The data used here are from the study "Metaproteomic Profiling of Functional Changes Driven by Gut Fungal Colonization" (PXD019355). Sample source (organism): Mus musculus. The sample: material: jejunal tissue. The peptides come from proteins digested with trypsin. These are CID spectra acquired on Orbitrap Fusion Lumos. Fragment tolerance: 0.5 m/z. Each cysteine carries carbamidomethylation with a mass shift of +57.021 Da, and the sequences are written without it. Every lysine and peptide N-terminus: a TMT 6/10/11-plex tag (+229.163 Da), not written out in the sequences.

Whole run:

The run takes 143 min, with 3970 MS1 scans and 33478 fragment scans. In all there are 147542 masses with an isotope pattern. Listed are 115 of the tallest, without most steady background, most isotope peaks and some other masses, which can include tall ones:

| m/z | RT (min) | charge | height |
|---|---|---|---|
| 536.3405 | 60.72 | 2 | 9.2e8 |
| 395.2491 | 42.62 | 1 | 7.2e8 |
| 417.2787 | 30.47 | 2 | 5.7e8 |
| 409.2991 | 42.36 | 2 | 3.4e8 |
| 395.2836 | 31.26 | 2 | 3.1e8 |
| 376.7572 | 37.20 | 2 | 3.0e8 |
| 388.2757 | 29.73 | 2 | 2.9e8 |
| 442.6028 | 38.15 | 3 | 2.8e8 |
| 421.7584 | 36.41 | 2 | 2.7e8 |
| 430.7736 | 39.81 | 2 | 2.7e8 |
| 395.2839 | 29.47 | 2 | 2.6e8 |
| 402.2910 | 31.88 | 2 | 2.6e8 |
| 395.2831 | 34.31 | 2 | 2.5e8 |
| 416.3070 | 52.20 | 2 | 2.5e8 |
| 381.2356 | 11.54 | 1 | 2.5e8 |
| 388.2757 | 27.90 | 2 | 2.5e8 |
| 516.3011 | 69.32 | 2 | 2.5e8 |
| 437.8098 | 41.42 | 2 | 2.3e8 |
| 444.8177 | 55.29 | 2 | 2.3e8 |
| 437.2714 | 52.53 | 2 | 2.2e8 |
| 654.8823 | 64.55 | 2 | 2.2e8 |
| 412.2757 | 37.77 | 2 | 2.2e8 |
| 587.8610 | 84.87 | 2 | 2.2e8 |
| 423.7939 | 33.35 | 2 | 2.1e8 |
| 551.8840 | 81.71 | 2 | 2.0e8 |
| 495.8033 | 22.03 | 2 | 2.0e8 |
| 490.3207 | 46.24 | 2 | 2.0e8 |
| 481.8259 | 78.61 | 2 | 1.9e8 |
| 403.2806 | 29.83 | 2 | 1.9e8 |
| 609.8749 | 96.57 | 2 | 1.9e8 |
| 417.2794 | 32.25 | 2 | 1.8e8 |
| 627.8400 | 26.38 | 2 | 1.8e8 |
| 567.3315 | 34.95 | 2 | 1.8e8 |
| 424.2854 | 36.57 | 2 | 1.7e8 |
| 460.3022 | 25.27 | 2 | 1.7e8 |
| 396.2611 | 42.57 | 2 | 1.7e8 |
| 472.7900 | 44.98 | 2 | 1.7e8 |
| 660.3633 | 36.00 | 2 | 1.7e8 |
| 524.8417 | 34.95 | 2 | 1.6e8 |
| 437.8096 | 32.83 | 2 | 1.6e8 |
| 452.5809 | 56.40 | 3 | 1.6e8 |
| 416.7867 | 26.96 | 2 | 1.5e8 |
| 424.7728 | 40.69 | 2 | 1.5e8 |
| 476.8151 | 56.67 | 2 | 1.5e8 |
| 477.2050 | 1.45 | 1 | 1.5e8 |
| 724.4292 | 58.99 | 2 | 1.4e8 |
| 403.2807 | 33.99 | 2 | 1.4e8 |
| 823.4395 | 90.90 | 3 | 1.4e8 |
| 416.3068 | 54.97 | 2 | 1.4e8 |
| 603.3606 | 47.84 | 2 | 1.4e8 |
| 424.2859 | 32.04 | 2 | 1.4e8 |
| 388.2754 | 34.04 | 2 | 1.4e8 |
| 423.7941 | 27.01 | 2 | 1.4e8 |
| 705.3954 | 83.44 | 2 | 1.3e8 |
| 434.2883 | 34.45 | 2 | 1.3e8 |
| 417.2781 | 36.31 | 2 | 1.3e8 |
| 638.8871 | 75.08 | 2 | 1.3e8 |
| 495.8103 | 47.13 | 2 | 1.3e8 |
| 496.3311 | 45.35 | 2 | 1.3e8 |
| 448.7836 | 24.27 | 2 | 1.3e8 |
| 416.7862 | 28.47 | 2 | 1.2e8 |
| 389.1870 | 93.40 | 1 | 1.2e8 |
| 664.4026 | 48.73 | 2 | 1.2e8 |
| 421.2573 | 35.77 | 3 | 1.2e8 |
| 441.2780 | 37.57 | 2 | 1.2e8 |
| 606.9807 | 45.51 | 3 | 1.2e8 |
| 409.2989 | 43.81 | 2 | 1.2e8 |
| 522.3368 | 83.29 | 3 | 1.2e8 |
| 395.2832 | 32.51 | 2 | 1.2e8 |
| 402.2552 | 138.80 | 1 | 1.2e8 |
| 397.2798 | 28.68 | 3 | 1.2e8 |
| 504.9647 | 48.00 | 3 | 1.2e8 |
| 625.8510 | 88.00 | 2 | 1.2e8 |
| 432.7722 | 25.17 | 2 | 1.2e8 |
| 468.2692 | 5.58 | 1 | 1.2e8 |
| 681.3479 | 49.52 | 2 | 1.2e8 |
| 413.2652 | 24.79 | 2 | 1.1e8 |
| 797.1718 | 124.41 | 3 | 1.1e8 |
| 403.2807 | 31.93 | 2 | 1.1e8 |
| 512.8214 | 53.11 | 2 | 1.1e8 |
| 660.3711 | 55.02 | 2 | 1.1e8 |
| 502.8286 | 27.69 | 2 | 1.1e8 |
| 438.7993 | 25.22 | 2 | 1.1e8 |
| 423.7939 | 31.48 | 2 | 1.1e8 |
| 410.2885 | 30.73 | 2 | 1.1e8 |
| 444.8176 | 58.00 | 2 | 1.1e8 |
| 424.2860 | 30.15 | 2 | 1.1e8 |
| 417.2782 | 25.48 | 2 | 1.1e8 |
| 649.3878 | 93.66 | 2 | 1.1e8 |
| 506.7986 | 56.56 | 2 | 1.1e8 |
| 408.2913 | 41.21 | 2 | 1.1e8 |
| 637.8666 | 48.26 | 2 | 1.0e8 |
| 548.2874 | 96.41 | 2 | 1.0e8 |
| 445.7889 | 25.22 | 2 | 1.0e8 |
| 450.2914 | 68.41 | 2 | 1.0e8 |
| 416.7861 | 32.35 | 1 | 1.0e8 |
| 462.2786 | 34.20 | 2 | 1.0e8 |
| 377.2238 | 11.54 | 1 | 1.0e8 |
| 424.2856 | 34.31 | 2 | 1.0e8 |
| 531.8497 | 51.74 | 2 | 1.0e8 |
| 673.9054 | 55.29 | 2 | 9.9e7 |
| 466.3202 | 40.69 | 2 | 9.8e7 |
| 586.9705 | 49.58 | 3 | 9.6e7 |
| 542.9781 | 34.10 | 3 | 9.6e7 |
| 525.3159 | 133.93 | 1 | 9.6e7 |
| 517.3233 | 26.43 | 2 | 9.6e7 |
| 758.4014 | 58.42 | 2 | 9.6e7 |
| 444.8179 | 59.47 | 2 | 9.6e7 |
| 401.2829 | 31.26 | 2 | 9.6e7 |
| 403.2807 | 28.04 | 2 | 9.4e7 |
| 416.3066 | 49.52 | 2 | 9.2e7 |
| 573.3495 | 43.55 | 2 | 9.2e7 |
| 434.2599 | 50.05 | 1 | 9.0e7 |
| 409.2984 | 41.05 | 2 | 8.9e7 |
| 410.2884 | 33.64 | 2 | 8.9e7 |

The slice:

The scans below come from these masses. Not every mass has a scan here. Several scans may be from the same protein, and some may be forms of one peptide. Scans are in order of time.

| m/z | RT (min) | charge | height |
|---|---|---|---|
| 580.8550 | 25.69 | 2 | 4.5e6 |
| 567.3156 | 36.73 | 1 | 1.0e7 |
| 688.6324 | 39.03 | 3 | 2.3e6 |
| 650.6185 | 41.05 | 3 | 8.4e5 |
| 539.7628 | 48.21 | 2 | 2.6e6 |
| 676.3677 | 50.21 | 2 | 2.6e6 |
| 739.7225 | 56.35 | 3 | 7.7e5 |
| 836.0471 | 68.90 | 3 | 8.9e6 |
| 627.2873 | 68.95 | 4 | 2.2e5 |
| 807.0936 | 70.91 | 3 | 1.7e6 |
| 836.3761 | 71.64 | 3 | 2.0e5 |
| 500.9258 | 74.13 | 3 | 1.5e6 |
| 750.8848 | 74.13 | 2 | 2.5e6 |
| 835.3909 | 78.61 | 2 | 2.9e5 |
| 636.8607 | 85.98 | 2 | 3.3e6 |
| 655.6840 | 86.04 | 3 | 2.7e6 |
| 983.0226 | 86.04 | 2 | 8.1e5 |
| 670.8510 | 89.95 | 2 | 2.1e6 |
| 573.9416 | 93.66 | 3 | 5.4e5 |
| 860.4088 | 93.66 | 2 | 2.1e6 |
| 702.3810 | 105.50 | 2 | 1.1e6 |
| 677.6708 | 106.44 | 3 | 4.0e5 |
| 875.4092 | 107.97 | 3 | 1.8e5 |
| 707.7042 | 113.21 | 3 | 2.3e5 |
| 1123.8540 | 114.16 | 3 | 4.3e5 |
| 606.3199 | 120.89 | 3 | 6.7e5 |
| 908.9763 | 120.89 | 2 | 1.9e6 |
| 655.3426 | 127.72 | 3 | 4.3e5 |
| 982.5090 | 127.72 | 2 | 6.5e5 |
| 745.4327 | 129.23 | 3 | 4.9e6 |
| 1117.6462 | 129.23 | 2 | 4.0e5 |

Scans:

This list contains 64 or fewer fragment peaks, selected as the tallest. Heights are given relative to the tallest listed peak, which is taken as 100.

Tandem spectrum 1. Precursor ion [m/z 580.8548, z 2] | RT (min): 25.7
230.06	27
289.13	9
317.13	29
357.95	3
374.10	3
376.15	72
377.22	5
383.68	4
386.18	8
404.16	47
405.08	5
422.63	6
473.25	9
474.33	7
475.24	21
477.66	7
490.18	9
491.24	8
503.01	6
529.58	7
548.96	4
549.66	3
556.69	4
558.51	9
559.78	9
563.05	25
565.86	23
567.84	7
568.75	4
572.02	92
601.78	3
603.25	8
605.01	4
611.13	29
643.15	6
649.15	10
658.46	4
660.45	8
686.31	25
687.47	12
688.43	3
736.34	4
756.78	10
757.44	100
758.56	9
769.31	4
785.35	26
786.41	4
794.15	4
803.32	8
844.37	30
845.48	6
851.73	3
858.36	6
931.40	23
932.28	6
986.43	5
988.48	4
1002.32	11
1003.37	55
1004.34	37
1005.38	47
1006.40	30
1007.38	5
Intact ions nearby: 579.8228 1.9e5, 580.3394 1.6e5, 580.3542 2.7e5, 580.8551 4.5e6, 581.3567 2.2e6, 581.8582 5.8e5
Rank 1: SSPGQVK
Confidence in the match: 0.99
Protein: Aldo-keto reductase family 1 member B7 (Akr1b7, P21300)
Fragment annotation: {"475.24": "y2", "603.25": "y3", "660.45": "y4", "757.44": "y5", "844.37": "y6", "317.13": "b1", "404.16": "b2", "686.31": "b5", "785.35": "b6", "386.18": "b2-H2O", "289.13": "a1", "473.25": "a3", "376.15": "a2 or y1", "572.02": "parent-H2O++", "405.08": "b2 iso1", "687.47": "b5 iso1", "758.56": "y5 iso1", "786.41": "b6 iso1", "845.48": "y6 iso1"}

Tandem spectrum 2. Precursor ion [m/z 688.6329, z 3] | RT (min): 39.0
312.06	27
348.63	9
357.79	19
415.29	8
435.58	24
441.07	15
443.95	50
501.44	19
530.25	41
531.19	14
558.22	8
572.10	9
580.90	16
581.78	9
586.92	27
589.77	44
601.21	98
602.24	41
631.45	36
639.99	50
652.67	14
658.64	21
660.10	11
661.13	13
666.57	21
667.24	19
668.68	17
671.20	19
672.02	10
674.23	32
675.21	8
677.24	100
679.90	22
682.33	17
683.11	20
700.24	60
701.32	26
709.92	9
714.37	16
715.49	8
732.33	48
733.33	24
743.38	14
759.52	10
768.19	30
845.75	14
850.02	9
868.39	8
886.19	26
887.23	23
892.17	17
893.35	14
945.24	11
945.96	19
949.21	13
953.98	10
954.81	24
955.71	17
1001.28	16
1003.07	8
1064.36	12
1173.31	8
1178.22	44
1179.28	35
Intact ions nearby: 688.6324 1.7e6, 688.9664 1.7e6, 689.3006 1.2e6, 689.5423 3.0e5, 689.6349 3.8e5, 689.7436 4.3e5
Rank 1: NADTTCGNDWVCEHR
Confidence in the match: 0.99
Protein: Pancreatic alpha-amylase 2a5 (Amy2a5, P00688)
Fragment annotation: {"312.06": "y2", "441.07": "y3", "601.21": "y4", "700.24": "y5", "1001.28": "y7", "501.44": "y7++", "558.22": "y8++", "586.92": "y9++", "667.24": "y10++", "415.29": "b2", "530.25": "b3", "589.77": "b9++", "945.24": "b14++", "580.90": "b9-H2O++", "732.33": "b5 or b11++", "531.19": "b3 iso1", "602.24": "y4 iso1", "701.32": "y5 iso1"}

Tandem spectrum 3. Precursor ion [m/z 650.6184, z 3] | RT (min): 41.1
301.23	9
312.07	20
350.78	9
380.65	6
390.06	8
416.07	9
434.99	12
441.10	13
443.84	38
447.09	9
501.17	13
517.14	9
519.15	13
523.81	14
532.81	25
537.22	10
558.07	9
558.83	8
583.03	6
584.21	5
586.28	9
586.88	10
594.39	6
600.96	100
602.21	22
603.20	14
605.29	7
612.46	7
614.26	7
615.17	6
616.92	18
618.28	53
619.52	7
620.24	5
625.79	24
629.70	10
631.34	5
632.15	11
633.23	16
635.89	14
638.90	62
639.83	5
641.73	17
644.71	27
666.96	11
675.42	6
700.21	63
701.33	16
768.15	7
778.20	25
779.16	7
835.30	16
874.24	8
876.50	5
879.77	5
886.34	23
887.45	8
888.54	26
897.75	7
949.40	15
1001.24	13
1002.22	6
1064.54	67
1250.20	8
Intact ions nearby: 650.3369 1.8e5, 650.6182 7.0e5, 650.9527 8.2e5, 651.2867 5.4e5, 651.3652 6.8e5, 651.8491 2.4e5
Against scan 2, the neutral mass is about 114.04 Da lighter. Shared peaks include that scan's y2, y3, y5, y7, y7++, y8++, y9++ and y10++. Shifted by that mass, divided by the ion's charge: scan 2's b3 to 416.07 (b2 here), b9++ to 532.81 (b8++ here), b14++ to 888.54 (b13++ here).
Rank 1: ADTTCGNDWVCEHR
Confidence in the match: 0.99
Protein: Pancreatic alpha-amylase 2a5 (Amy2a5, P00688)
Fragment annotation: {"312.07": "y2", "441.10": "y3", "700.21": "y5", "350.78": "y5++", "886.34": "y6", "443.84": "y6++", "1001.24": "y7", "501.17": "y7++", "558.07": "y8++", "586.88": "y9++", "666.96": "y10++", "416.07": "b2", "517.14": "b3", "618.28": "b4", "778.20": "b5", "835.30": "b6", "949.40": "b7", "1064.54": "b8", "532.81": "b8++", "625.79": "b9++", "675.42": "b10++", "888.54": "b13++", "523.81": "b8-H2O++", "616.92": "b9-H2O++", "301.23": "y4++ or b1", "644.71": "parent-H2O+++", "701.33": "y5 iso1", "779.16": "b5 iso1", "887.45": "y6 iso1", "1002.22": "y7 iso1"}

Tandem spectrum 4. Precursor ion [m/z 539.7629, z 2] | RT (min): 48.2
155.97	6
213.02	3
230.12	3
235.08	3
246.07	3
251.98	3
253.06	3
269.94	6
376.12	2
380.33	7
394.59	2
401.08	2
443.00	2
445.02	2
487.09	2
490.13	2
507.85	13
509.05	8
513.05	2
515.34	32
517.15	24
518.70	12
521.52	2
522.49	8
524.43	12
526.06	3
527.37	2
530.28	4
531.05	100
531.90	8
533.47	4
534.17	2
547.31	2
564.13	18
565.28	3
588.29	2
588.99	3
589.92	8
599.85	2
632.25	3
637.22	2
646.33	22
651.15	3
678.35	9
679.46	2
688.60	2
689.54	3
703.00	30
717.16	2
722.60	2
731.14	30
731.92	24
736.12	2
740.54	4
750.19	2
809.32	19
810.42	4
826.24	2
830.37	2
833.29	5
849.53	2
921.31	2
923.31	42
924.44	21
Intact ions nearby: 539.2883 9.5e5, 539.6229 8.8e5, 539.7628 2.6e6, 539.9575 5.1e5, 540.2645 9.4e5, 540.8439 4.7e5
Rank 1: VADYMNH
Confidence in the match: 0.99
Protein: Pancreatic alpha-amylase 2a5 (Amy2a5, P00688) (or a close relative)
Fragment annotation: {"155.97": "y1", "269.94": "y2", "401.08": "y3", "564.13": "y4", "750.19": "y6", "515.34": "b3", "678.35": "b4", "809.32": "b5", "923.31": "b6", "251.98": "y2-H2O", "253.06": "y2-NH3", "531.05": "parent-H2O++", "565.28": "y4 iso1", "679.46": "b4 iso1", "810.42": "b5 iso1", "924.44": "b6 iso1"}

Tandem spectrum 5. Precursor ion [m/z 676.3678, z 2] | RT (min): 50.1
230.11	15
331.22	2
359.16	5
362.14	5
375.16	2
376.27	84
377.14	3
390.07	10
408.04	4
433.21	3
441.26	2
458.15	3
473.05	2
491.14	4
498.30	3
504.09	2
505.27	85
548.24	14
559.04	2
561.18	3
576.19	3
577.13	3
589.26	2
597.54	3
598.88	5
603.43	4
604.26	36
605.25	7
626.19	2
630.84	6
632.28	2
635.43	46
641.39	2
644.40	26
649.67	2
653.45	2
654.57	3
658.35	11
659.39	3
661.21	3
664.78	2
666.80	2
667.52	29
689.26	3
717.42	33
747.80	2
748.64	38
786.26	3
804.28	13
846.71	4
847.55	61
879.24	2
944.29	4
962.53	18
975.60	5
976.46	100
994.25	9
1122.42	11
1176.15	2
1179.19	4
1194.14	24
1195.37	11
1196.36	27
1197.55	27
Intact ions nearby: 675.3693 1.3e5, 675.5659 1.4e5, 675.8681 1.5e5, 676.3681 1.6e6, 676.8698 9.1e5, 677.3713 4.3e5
Rank 1: CDVISGDK
Confidence in the match: 0.99
Protein: Pancreatic alpha-amylase 2a5 (Amy2a5, P00688) (or a close relative)
Fragment annotation: {"376.27": "y1", "548.24": "y3", "635.43": "y4", "748.64": "y5", "847.55": "y6", "962.53": "y7", "390.07": "b1", "505.27": "b2", "604.26": "b3", "717.42": "b4", "804.28": "b5", "976.46": "b7", "362.14": "a1", "667.52": "parent-H2O++", "377.14": "y1 iso1", "605.25": "b3 iso1"}

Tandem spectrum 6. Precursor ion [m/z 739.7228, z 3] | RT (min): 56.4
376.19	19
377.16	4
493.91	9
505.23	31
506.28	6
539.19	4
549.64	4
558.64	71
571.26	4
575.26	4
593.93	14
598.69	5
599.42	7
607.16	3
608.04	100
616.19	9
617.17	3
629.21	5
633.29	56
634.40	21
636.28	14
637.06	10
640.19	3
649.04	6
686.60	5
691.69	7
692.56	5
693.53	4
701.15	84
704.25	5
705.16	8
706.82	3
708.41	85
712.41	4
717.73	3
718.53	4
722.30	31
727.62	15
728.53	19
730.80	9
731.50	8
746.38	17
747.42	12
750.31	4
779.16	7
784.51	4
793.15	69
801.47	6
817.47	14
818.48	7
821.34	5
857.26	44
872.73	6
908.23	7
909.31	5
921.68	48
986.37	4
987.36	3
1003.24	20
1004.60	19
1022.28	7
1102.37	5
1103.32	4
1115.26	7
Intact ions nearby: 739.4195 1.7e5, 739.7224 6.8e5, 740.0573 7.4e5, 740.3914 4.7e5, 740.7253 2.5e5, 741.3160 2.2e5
Rank 1: VYHNENEVGEAIQEK
Confidence in the match: 0.99
Protein: Aldo-keto reductase family 1 member B7 (Akr1b7, P21300)
Fragment annotation: {"376.19": "y1", "505.23": "y2", "633.29": "y3", "746.38": "y4", "817.47": "y5", "629.21": "b3", "986.37": "b6", "558.64": "b7++", "608.04": "b8++", "636.28": "b9++", "701.15": "b10++", "793.15": "b12++", "857.26": "b13++", "921.68": "b14++", "493.91": "b6++ or y7-NH3++", "616.19": "y9++ or y3-NH3", "727.62": "b11-H2O++ or b11-NH3++", "377.16": "y1 iso1", "506.28": "y2 iso1", "634.40": "y3 iso1", "818.48": "y5 iso1"}

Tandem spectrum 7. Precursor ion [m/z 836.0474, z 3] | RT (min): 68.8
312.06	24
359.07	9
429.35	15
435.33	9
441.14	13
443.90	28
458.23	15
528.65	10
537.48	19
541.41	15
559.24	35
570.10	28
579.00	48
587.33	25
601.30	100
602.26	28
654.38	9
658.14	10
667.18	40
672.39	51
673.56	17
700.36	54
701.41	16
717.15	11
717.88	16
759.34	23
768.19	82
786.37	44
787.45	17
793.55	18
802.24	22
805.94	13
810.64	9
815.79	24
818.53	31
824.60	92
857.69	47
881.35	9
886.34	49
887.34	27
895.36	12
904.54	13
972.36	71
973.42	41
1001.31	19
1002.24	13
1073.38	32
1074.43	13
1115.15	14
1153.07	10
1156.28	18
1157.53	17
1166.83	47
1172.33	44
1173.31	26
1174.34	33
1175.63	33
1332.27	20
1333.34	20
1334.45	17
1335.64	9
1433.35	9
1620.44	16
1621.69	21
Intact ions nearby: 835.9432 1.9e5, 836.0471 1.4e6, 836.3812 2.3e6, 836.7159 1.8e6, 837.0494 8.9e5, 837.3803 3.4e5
Against scan 2, the neutral mass is about 442.24 Da heavier. Recurring here: scan 2's y2, y3, y4, y5, y7 and y10++. Moved by the same mass, divided by the ion's charge: scan 2's b3 to 972.36 (b7 here), b9++ to 810.64 (b13++ here), b14++ to 1166.83 (b18++ here).
Rank 1: EVTINADTTCGNDWVCEHR
Confidence in the match: 0.99
Protein: Pancreatic alpha-amylase 2a5 (Amy2a5, P00688)
Fragment annotation: {"312.06": "y2", "441.14": "y3", "601.30": "y4", "700.36": "y5", "886.34": "y6", "443.90": "y6++", "1001.31": "y7", "1115.15": "y8", "1172.33": "y9", "1332.27": "y10", "667.18": "y10++", "1433.35": "y11", "717.15": "y11++", "768.19": "y12++", "359.07": "b1", "458.23": "b2", "559.24": "b3", "672.39": "b4", "786.37": "b5", "429.35": "b6++", "972.36": "b7", "1073.38": "b8", "1174.34": "b9", "810.64": "b13++", "1166.83": "b18++", "654.38": "b4-H2O", "579.00": "b9-H2O++", "602.26": "y4 iso1", "673.56": "b4 iso1", "701.41": "y5 iso1", "787.45": "b5 iso1", "887.34": "y6 iso1", "973.42": "b7 iso1", "1002.24": "y7 iso1", "1173.31": "y9 iso1", "1333.34": "y10 iso1"}

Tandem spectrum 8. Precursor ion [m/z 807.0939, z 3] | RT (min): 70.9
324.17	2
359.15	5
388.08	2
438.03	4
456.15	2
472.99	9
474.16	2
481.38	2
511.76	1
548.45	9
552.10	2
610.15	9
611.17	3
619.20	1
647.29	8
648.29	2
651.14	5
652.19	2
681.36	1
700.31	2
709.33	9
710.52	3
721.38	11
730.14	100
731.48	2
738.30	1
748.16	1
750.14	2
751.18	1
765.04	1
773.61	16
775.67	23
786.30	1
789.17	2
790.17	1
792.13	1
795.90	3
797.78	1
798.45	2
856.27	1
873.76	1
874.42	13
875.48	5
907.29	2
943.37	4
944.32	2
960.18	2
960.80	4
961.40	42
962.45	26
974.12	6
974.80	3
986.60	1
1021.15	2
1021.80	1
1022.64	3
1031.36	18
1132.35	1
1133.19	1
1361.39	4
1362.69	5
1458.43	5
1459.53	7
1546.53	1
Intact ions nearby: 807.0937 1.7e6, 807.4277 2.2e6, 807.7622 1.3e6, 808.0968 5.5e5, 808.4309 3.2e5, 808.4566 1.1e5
Rank 1: GFGGVQVSPPNENVVVHNPSR
Confidence in the match: 0.99
Protein: Pancreatic alpha-amylase 2a5 (Amy2a5, P00688)
Fragment annotation: {"359.15": "y3", "472.99": "y4", "610.15": "y5", "709.33": "y6", "907.29": "y8", "730.14": "y13++", "773.61": "y14++", "548.45": "b4", "647.29": "b5", "874.42": "b7", "961.40": "b8", "974.12": "b17++", "1031.36": "b18++", "943.37": "b8-H2O", "474.16": "y4 iso1", "611.17": "y5 iso1", "648.29": "b5 iso1", "710.52": "y6 iso1", "875.48": "b7 iso1", "944.32": "b8-H2O iso1", "962.45": "b8 iso1"}

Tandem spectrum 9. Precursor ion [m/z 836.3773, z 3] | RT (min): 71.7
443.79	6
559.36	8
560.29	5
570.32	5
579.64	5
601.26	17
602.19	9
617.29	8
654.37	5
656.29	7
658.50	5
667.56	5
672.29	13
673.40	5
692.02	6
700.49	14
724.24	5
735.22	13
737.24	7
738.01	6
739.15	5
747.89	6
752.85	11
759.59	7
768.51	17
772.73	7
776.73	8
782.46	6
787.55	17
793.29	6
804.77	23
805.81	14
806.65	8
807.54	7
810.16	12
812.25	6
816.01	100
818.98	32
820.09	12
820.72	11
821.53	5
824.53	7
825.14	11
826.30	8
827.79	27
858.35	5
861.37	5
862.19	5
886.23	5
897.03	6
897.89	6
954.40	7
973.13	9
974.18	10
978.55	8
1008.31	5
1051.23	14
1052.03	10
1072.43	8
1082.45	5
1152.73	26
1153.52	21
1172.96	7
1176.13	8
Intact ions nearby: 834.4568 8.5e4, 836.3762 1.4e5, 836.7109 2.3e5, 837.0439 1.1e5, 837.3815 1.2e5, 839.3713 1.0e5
Rank 1: EVTIN[+0.9840]ADTTCGNDWVCEHR
Confidence in the match: 0.45
Alternative assignments: EVTINADTTCGN[+0.9840]DWVCEHR, probability 0.10
Protein: Pancreatic alpha-amylase 2a5 (Amy2a5, P00688), if the peptide is right
Fragment annotation, taking the likeliest candidate: {"601.26": "y4", "700.49": "y5", "825.14": "y13++", "559.36": "b3", "672.29": "b4", "787.55": "b5", "858.35": "b6", "654.37": "b4-H2O", "602.19": "y4 iso1", "673.40": "b4 iso1"}

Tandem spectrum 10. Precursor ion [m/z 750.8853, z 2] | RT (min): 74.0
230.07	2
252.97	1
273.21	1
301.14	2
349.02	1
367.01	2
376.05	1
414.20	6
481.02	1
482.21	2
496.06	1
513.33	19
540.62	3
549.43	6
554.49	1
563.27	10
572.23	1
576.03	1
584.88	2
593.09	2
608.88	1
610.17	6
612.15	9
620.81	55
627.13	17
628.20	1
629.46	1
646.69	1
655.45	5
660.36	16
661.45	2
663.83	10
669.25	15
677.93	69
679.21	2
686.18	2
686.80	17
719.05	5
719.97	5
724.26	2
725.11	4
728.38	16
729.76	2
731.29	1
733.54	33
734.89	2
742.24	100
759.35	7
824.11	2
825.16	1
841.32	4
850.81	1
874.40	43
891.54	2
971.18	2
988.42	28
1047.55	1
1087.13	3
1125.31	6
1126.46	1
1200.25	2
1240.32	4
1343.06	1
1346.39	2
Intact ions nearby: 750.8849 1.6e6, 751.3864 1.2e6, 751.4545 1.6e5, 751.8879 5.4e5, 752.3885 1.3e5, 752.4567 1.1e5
Rank 1: ALVFVDNHDNQ
Confidence in the match: 0.99
Protein: Pancreatic alpha-amylase 2a5 (Amy2a5, P00688) (or a close relative)
Fragment annotation: {"627.13": "y5", "841.32": "y7", "301.14": "b1", "414.20": "b2", "513.33": "b3", "660.36": "b4", "759.35": "b5", "874.40": "b6", "1125.31": "b8", "563.27": "b8++", "1240.32": "b9", "620.81": "b9++", "677.93": "b10++", "610.17": "y5-NH3", "725.11": "y6-NH3", "669.25": "b10-NH3++ or b10-H2O++", "988.42": "y8 or b7", "628.20": "y5 iso1", "661.45": "b4 iso1", "1126.46": "b8 iso1"}

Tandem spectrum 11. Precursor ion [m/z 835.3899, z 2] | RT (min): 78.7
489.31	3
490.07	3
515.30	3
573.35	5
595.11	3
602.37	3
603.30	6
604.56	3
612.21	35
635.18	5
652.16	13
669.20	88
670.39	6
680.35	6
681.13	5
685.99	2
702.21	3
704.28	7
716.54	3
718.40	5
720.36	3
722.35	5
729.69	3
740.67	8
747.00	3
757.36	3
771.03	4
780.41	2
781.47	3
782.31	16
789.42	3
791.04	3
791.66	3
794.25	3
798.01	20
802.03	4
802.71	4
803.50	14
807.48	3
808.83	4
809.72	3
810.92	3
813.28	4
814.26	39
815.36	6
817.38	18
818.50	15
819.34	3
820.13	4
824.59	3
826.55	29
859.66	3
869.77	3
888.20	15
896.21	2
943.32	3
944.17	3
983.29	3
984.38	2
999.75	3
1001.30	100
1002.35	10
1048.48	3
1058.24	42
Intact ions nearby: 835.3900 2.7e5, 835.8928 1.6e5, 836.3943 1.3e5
Rank 1: DQNDWIGPPNNNG
Confidence in the match: 0.55
Protein: Pancreatic alpha-amylase 2a5 (Amy2a5, P00688), if the peptide is right
Fragment annotation: {"612.21": "y6", "669.20": "y7", "782.31": "y8", "702.21": "b4", "888.20": "b5", "1001.30": "b6", "1058.24": "b7", "652.16": "y7-NH3", "983.29": "b6-H2O", "826.55": "parent-H2O++", "670.39": "y7 iso1", "1002.35": "b6 iso1"}

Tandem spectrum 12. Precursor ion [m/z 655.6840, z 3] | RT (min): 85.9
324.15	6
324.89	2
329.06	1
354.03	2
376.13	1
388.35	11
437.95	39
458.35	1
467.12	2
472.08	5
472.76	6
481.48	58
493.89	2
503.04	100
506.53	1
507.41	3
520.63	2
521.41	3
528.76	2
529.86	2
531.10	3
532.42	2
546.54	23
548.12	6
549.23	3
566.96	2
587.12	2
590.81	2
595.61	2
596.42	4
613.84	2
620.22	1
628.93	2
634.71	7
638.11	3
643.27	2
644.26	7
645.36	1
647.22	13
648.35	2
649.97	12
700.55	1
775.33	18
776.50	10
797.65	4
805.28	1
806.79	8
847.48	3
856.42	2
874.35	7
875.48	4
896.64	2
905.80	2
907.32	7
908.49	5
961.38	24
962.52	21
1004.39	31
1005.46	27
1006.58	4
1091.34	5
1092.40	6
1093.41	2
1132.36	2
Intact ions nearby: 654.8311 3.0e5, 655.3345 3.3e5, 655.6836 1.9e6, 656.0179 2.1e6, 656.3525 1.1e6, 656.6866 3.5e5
Against scan 8, the neutral mass is about 454.23 Da lighter. The peaks in common include that scan's b4, b5, b7 and b8. Shifted by that mass, divided by the ion's charge: that scan's y13++ to 503.04 (y9++ here), y14++ to 546.54 (y10++ here).
Rank 1: GFGGVQVSPPNENVVVH
Confidence in the match: 0.99
Protein: Pancreatic alpha-amylase 2a5 (Amy2a5, P00688)
Fragment annotation: {"907.32": "y8", "1004.39": "y9", "503.04": "y9++", "1091.34": "y10", "546.54": "y10++", "595.61": "y11++", "548.12": "b4", "647.22": "b5", "775.33": "b6", "388.35": "b6++", "874.35": "b7", "437.95": "b7++", "961.38": "b8", "481.48": "b8++", "648.35": "b5 iso1", "776.50": "b6 iso1", "875.48": "b7 iso1", "908.49": "y8 iso1"}

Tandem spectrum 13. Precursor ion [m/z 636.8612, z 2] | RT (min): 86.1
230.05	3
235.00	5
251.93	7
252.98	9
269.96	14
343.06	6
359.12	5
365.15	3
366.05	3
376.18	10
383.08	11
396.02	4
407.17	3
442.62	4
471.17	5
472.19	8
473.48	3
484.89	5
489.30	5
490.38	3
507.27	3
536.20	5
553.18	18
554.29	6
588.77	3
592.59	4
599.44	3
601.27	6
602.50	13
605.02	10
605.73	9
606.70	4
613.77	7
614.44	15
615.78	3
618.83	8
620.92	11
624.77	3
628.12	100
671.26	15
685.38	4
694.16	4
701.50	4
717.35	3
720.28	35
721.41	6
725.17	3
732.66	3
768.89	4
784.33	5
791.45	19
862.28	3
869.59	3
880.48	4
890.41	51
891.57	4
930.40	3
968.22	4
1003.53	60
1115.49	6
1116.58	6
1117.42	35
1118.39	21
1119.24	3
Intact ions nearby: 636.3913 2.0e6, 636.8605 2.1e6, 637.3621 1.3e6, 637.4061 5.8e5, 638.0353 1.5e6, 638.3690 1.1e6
Rank 1: IYVDAVINH
Confidence in the match: 0.99
Protein: Pancreatic alpha-amylase 2a5 (Amy2a5, P00688) (or a close relative)
Fragment annotation: {"269.96": "y2", "383.08": "y3", "553.18": "y5", "930.40": "y8", "343.06": "b1", "720.28": "b4", "791.45": "b5", "890.41": "b6", "1003.53": "b7", "1117.42": "b8", "251.93": "y2-H2O", "252.98": "y2-NH3", "365.15": "y3-H2O", "366.05": "y3-NH3", "536.20": "y5-NH3", "628.12": "parent-H2O++", "554.29": "y5 iso1", "721.41": "b4 iso1", "891.57": "b6 iso1", "1118.39": "b8 iso1"}

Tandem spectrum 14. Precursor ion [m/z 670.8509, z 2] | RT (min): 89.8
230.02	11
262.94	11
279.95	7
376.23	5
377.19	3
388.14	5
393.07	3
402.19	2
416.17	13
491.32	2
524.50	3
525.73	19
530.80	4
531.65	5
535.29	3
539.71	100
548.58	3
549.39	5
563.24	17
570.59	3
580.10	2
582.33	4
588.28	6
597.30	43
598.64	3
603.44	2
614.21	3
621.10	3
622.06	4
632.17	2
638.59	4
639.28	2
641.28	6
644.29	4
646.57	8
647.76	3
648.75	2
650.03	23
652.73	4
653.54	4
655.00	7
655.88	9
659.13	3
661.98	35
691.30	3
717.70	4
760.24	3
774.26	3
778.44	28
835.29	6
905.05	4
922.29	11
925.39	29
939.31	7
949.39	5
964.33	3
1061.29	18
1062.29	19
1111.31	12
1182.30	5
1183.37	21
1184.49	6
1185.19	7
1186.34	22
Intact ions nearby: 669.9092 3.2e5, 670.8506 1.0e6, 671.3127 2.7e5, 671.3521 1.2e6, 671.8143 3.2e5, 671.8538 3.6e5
Rank 1: WFSQGSRPF
Confidence in the match: 0.99
Protein: Pancreatic alpha-amylase 2a5 (Amy2a5, P00688) (or a close relative)
Fragment annotation: {"262.94": "y2", "691.30": "y6", "925.39": "y8", "416.17": "b1", "650.03": "b3", "835.29": "b5", "922.29": "b6", "539.71": "b7++", "402.19": "y3-NH3", "632.17": "b3-H2O", "1061.29": "b7-NH3", "388.14": "a1", "535.29": "a2", "563.24": "y5 or b2", "778.44": "y7 or b4", "661.98": "parent-H2O++"}

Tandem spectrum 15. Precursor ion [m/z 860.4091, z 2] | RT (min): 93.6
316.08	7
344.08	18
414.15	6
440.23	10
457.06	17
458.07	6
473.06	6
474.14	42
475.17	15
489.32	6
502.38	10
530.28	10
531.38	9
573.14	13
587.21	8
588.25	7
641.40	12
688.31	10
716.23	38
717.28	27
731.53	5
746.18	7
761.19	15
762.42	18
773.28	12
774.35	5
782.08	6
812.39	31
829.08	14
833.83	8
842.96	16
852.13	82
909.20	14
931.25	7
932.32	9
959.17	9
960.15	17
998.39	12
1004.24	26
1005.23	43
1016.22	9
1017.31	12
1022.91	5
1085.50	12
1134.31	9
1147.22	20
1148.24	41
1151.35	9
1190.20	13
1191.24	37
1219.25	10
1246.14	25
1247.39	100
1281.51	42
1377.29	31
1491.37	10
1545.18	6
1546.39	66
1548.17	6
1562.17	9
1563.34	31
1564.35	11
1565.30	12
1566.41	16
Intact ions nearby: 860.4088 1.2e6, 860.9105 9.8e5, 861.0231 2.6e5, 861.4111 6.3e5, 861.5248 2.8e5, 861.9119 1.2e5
Rank 1: NWGEGWGMVPSDR
Confidence in the match: 0.99
Protein: a variant or close relative of Pancreatic alpha-amylase 2a5 (Amy2a5, P00688)
Fragment annotation: {"474.14": "y4", "573.14": "y5", "761.19": "y7", "1004.24": "y9", "1190.20": "y11", "344.08": "b1", "530.28": "b2", "587.21": "b3", "716.23": "b4", "773.28": "b5", "959.17": "b6", "1016.22": "b7", "1147.22": "b8", "457.06": "y4-NH3", "998.39": "b7-H2O", "316.08": "a1", "688.31": "a4", "931.25": "a6", "852.13": "parent-NH3++", "458.07": "y4-NH3 iso1", "475.17": "y4 iso1", "774.35": "b5 iso1"}

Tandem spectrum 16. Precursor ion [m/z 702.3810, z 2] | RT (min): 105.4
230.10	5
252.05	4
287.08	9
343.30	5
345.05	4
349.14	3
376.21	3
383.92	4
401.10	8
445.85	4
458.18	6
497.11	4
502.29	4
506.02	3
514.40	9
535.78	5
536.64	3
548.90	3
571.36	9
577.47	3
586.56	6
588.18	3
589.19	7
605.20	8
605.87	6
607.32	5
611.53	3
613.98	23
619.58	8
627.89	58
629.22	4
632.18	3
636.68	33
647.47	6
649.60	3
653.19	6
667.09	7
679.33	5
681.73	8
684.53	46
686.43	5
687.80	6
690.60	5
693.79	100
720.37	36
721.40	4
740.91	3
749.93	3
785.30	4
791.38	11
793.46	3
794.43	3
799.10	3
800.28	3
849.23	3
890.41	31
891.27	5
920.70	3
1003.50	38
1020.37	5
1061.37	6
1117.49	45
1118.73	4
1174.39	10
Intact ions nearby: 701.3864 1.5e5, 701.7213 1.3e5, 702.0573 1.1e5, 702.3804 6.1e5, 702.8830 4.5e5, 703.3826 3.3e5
Compared with scan 13, the neutral mass is about 131.04 Da heavier. The peaks in common include that scan's b1, b4, b5, b6, b7 and b8. Shifted by that mass: that scan's y2 to 401.10 (y3 here), y5 to 684.53 (y6 here), y8 to 1061.37 (y9 here).
Rank 1: IYVDAVINHM
Confidence in the match: 0.99
Protein: Pancreatic alpha-amylase 2a5 (Amy2a5, P00688) (or a close relative)
Fragment annotation: {"287.08": "y2", "401.10": "y3", "684.53": "y6", "1061.37": "y9", "343.30": "b1", "605.20": "b3", "720.37": "b4", "791.38": "b5", "890.41": "b6", "1003.50": "b7", "1117.49": "b8", "627.89": "b9++", "497.11": "y4-NH3", "577.47": "a3", "693.79": "parent-H2O++", "721.40": "b4 iso1", "891.27": "b6 iso1"}

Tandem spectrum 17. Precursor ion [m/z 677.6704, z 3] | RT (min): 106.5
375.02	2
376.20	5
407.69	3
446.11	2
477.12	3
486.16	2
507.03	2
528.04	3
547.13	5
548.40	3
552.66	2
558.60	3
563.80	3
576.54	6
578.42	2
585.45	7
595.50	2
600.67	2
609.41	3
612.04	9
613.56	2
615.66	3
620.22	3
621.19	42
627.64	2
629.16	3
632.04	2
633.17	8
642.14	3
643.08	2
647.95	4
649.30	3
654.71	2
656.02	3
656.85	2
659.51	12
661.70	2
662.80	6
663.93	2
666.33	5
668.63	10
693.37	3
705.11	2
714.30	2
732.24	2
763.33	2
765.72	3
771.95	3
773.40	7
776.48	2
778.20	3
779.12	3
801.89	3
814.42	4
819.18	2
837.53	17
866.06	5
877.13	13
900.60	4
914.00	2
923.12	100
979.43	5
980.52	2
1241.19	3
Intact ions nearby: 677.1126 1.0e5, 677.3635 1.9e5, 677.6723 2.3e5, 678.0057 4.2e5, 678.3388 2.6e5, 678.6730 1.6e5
Rank 1: IYVDAVINHMCGAGNPA
Confidence in the match: 0.99
Protein: Pancreatic alpha-amylase 2a5 (Amy2a5, P00688)
Fragment annotation: {"621.19": "y12++", "693.37": "b10++", "801.89": "b12++", "837.53": "b13++", "866.06": "b14++", "923.12": "b15++", "612.04": "y12-H2O++ or y12-NH3++"}

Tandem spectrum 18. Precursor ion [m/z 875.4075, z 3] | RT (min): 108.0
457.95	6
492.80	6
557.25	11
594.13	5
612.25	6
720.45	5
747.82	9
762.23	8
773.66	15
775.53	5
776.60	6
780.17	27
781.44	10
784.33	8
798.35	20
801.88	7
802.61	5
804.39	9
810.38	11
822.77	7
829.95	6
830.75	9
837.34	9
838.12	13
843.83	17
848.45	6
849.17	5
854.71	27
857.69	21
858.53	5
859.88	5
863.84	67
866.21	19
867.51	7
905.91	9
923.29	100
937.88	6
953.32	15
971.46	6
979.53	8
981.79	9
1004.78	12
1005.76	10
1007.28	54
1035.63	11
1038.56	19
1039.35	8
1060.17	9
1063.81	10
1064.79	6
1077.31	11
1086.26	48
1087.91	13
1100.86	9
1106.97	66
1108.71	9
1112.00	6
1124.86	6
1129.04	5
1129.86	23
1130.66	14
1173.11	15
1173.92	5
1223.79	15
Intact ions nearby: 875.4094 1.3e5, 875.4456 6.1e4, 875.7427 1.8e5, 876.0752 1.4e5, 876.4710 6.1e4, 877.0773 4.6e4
Relative to scan 17, this peptide measures about 593.21 Da heavier. Shared peaks include scan 17's b12++, b13++, b14++ and b15++.
Rank 1: IYVDAVINHMCGAGNPAGTSSTC
Confidence in the match: 0.99
Protein: Pancreatic alpha-amylase 2a5 (Amy2a5, P00688)
Fragment annotation: {"612.25": "y6", "780.17": "y8", "953.32": "y19++", "1060.17": "y21++", "720.45": "b4", "773.66": "b11++", "801.88": "b12++", "837.34": "b13++", "866.21": "b14++", "923.29": "b15++", "971.46": "b16++", "1007.28": "b17++", "1035.63": "b18++", "1086.26": "b19++", "1129.86": "b20++", "1173.11": "b21++", "1223.79": "b22++", "594.13": "y6-H2O", "762.23": "y8-H2O"}

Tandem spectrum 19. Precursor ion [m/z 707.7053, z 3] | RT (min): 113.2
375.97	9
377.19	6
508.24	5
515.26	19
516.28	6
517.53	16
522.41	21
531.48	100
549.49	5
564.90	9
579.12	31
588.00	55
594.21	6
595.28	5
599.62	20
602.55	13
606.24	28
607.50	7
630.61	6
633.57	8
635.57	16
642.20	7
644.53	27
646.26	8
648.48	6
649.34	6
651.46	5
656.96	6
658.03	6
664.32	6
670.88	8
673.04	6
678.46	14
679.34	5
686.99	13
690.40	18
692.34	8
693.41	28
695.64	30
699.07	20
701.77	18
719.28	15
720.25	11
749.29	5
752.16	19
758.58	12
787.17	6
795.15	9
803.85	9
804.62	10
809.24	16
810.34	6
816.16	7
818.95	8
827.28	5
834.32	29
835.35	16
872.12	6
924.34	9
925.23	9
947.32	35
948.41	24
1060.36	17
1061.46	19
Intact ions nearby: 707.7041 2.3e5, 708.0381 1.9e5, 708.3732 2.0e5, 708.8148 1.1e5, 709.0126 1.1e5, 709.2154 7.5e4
Rank 1: VADYMN[+0.9840]HLIDIGVAGFR
Confidence in the match: 0.98
Protein: Pancreatic alpha-amylase 2a5 (Amy2a5, P00688) (or a close relative)
Fragment annotation: {"606.24": "y6", "719.28": "y7", "834.32": "y8", "947.32": "y9", "1060.36": "y10", "599.62": "y11++", "656.96": "y12++", "803.85": "y14++", "515.26": "b3", "809.24": "b5", "924.34": "b6", "1061.46": "b7", "588.00": "b8++", "644.53": "b9++", "758.58": "b11++", "872.12": "b14++", "579.12": "b8-H2O++ or b8-NH3++", "516.28": "b3 iso1", "810.34": "b5 iso1", "835.35": "y8 iso1", "948.41": "y9 iso1"}

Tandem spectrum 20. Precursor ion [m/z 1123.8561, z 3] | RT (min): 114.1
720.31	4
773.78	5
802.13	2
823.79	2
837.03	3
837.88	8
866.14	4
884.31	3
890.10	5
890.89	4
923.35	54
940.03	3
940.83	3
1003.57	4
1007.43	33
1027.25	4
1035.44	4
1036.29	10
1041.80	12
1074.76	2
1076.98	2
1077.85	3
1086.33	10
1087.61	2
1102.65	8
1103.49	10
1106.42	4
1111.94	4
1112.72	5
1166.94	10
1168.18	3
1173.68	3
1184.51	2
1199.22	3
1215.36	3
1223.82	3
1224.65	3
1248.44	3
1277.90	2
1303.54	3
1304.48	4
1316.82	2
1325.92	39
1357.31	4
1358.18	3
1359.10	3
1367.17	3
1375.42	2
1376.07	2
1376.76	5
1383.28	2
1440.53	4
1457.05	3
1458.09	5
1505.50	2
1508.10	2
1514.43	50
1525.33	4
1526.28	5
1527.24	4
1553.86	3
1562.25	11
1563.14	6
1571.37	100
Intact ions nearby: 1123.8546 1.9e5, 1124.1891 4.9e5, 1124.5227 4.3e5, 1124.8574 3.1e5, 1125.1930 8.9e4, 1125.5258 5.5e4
Against scan 18, the neutral mass is about 745.35 Da heavier. Shared peaks include that scan's b4, b15++, b17++, b18++ and b19++. Shifted by that mass, divided by the ion's charge: that scan's y6 to 1357.31 (y13 here), y8 to 1525.33 (y15 here), y19++ to 1325.92 (y26++ here).
Rank 1: IYVDAVINHMCGAGNPAGTSSTCGSYLNPN
Confidence in the match: 0.99
Protein: Pancreatic alpha-amylase 2a5 (Amy2a5, P00688)
Fragment annotation: {"1199.22": "y11", "1357.31": "y13", "1525.33": "y15", "1325.92": "y26++", "1514.43": "y29++", "720.31": "b4", "837.88": "b13++", "923.35": "b15++", "1007.43": "b17++", "1035.44": "b18++", "1086.33": "b19++", "1303.54": "b23++", "1375.42": "b25++", "1457.05": "b26++", "1358.18": "y13 iso1"}

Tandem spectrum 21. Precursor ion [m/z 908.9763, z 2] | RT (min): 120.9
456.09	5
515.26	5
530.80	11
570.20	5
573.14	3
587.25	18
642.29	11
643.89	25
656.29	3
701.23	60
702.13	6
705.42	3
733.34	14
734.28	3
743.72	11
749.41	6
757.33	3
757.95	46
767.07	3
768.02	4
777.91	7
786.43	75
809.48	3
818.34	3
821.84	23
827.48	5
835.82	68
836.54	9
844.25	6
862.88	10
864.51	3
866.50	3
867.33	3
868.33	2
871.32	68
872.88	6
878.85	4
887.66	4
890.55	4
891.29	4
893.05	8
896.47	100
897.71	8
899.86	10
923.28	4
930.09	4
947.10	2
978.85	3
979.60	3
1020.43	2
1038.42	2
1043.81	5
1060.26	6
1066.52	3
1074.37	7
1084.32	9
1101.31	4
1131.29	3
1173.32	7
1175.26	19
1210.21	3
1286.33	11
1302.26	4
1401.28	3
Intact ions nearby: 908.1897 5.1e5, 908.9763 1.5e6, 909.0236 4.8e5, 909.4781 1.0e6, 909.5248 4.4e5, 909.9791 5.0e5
Rank 1: VADYMNHLIDIGVAG
Confidence in the match: 0.99
Protein: Pancreatic alpha-amylase 2a5 (Amy2a5, P00688) (or a close relative)
Fragment annotation: {"530.80": "y6", "643.89": "y7", "1302.26": "y12", "923.28": "b6", "1060.26": "b7", "1173.32": "b8", "587.25": "b8++", "1286.33": "b9", "1401.28": "b10", "701.23": "b10++", "757.95": "b11++", "786.43": "b12++", "835.82": "b13++", "871.32": "b14++", "899.86": "parent-H2O++"}

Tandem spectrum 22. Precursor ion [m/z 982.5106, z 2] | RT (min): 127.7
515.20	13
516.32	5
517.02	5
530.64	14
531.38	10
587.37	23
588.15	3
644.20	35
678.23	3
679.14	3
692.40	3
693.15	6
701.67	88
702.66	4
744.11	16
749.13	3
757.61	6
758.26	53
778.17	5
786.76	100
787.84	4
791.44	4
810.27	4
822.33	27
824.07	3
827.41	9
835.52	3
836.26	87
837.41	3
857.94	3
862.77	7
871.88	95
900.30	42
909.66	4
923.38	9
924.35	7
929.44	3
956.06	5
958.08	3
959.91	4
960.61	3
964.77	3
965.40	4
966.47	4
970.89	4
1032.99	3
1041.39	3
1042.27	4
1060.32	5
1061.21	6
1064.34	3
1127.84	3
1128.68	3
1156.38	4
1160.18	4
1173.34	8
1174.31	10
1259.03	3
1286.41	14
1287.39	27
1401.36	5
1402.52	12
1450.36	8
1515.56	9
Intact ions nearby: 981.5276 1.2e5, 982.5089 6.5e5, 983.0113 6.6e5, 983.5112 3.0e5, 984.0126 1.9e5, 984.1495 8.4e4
Relative to scan 21, this peptide measures about 147.07 Da heavier. The peaks in common include that scan's b7, b8, b8++, b10, b10++, b11++, b12++ and b13++.
Rank 1: VADYMNHLIDIGVAGF
Confidence in the match: 0.99
Protein: Pancreatic alpha-amylase 2a5 (Amy2a5, P00688) (or a close relative)
Fragment annotation: {"1041.39": "y10", "515.20": "b3", "923.38": "b6", "1060.32": "b7", "1173.34": "b8", "587.37": "b8++", "1401.36": "b10", "701.67": "b10++", "758.26": "b11++", "786.76": "b12++", "836.26": "b13++", "871.88": "b14++", "900.30": "b15++", "1042.27": "b7-H2O", "1156.38": "b8-NH3", "644.20": "y12++ or b9++", "1286.41": "y12 or b9", "516.32": "b3 iso1", "924.35": "b6 iso1"}

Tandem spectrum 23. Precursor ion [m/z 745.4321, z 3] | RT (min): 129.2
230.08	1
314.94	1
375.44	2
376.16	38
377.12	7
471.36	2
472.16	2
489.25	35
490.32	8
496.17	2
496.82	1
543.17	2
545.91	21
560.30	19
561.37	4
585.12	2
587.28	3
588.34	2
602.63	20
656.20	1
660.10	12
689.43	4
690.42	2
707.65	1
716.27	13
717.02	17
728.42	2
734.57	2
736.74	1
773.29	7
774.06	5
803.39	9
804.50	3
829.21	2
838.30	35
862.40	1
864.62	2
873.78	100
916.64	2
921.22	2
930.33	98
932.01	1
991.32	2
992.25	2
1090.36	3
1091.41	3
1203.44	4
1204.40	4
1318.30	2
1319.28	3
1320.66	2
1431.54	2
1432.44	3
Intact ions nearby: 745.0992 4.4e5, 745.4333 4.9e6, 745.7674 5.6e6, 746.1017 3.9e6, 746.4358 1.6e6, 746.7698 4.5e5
Rank 1: PFIFQEVIDLGGEAIK
Confidence in the match: 0.99
Protein: Pancreatic alpha-amylase 2a5 (Amy2a5, P00688)
Fragment annotation: {"376.16": "y1", "489.25": "y2", "560.30": "y3", "689.43": "y4", "803.39": "y6", "587.28": "b3", "862.40": "b5", "991.32": "b6", "496.17": "b6++", "545.91": "b7++", "602.63": "b8++", "660.10": "b9++", "773.29": "b12++", "838.30": "b13++", "873.78": "b14++", "930.33": "b15++", "728.42": "y5-H2O", "716.27": "b10++ or b4-H2O", "377.12": "y1 iso1", "490.32": "y2 iso1", "561.37": "y3 iso1", "690.42": "y4 iso1", "804.50": "y6 iso1", "992.25": "b6 iso1"}

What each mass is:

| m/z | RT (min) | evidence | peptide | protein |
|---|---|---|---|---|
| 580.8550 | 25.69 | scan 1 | SSPGQVK | Akr1b7 |
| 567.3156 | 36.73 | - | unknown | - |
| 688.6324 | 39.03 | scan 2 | NADTTCGNDWVCEHR | Amy2a5 |
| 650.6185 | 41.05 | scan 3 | ADTTCGNDWVCEHR | Amy2a5 |
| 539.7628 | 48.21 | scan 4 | VADYMNH | Amy2a5 (or a close relative) |
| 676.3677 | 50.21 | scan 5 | CDVISGDK | Amy2a5 (or a close relative) |
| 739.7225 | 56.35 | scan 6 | VYHNENEVGEAIQEK | Akr1b7 |
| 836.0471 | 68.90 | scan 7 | EVTINADTTCGNDWVCEHR | Amy2a5 |
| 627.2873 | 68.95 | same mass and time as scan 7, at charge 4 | EVTINADTTCGNDWVCEHR | Amy2a5 |
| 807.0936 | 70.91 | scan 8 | GFGGVQVSPPNENVVVHNPSR | Amy2a5 |
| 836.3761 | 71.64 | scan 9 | EVTIN[+0.9840]ADTTCGNDWVCEHR (only a guess) | Amy2a5, if the peptide is right |
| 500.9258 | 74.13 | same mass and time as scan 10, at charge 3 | ALVFVDNHDNQ | Amy2a5 (or a close relative) |
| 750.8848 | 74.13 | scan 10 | ALVFVDNHDNQ | Amy2a5 (or a close relative) |
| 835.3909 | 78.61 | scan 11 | DQNDWIGPPNNNG (uncertain) | Amy2a5, if the peptide is right |
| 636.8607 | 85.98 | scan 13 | IYVDAVINH | Amy2a5 (or a close relative) |
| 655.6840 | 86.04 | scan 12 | GFGGVQVSPPNENVVVH | Amy2a5 |
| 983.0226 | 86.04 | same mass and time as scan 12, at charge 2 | GFGGVQVSPPNENVVVH | Amy2a5 |
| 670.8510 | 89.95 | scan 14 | WFSQGSRPF | Amy2a5 (or a close relative) |
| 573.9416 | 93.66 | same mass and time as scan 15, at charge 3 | NWGEGWGMVPSDR | a variant or close relative of Amy2a5 |
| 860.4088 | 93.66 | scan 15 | NWGEGWGMVPSDR | a variant or close relative of Amy2a5 |
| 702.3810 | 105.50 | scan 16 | IYVDAVINHM | Amy2a5 (or a close relative) |
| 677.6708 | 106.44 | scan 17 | IYVDAVINHMCGAGNPA | Amy2a5 |
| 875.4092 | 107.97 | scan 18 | IYVDAVINHMCGAGNPAGTSSTC | Amy2a5 |
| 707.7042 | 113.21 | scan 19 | VADYMN[+0.9840]HLIDIGVAGFR | Amy2a5 (or a close relative) |
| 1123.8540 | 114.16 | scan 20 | IYVDAVINHMCGAGNPAGTSSTCGSYLNPN | Amy2a5 |
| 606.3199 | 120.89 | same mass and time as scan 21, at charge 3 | VADYMNHLIDIGVAG | Amy2a5 (or a close relative) |
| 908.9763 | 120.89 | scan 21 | VADYMNHLIDIGVAG | Amy2a5 (or a close relative) |
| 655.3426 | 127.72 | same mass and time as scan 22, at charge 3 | VADYMNHLIDIGVAGF | Amy2a5 (or a close relative) |
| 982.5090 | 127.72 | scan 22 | VADYMNHLIDIGVAGF | Amy2a5 (or a close relative) |
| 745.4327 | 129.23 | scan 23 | PFIFQEVIDLGGEAIK | Amy2a5 |
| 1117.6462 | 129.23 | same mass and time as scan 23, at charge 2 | PFIFQEVIDLGGEAIK | Amy2a5 |

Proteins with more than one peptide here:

- Scans 1 and 6: 2 peptides of Aldo-keto reductase family 1 member B7 (Akr1b7, P21300). These scans cover residues 23-29 and 48-62 of its 316 residues.
- Scans 2, 3, 4, 5, 7, 8, 10, 12, 13, 14, 15, 16, 17, 18, 19, 20, 21, 22 and 23: 19 peptides of Pancreatic alpha-amylase 2a5 (Amy2a5, P00688) or of its close relatives. Scans 9 and 11 may belong here too.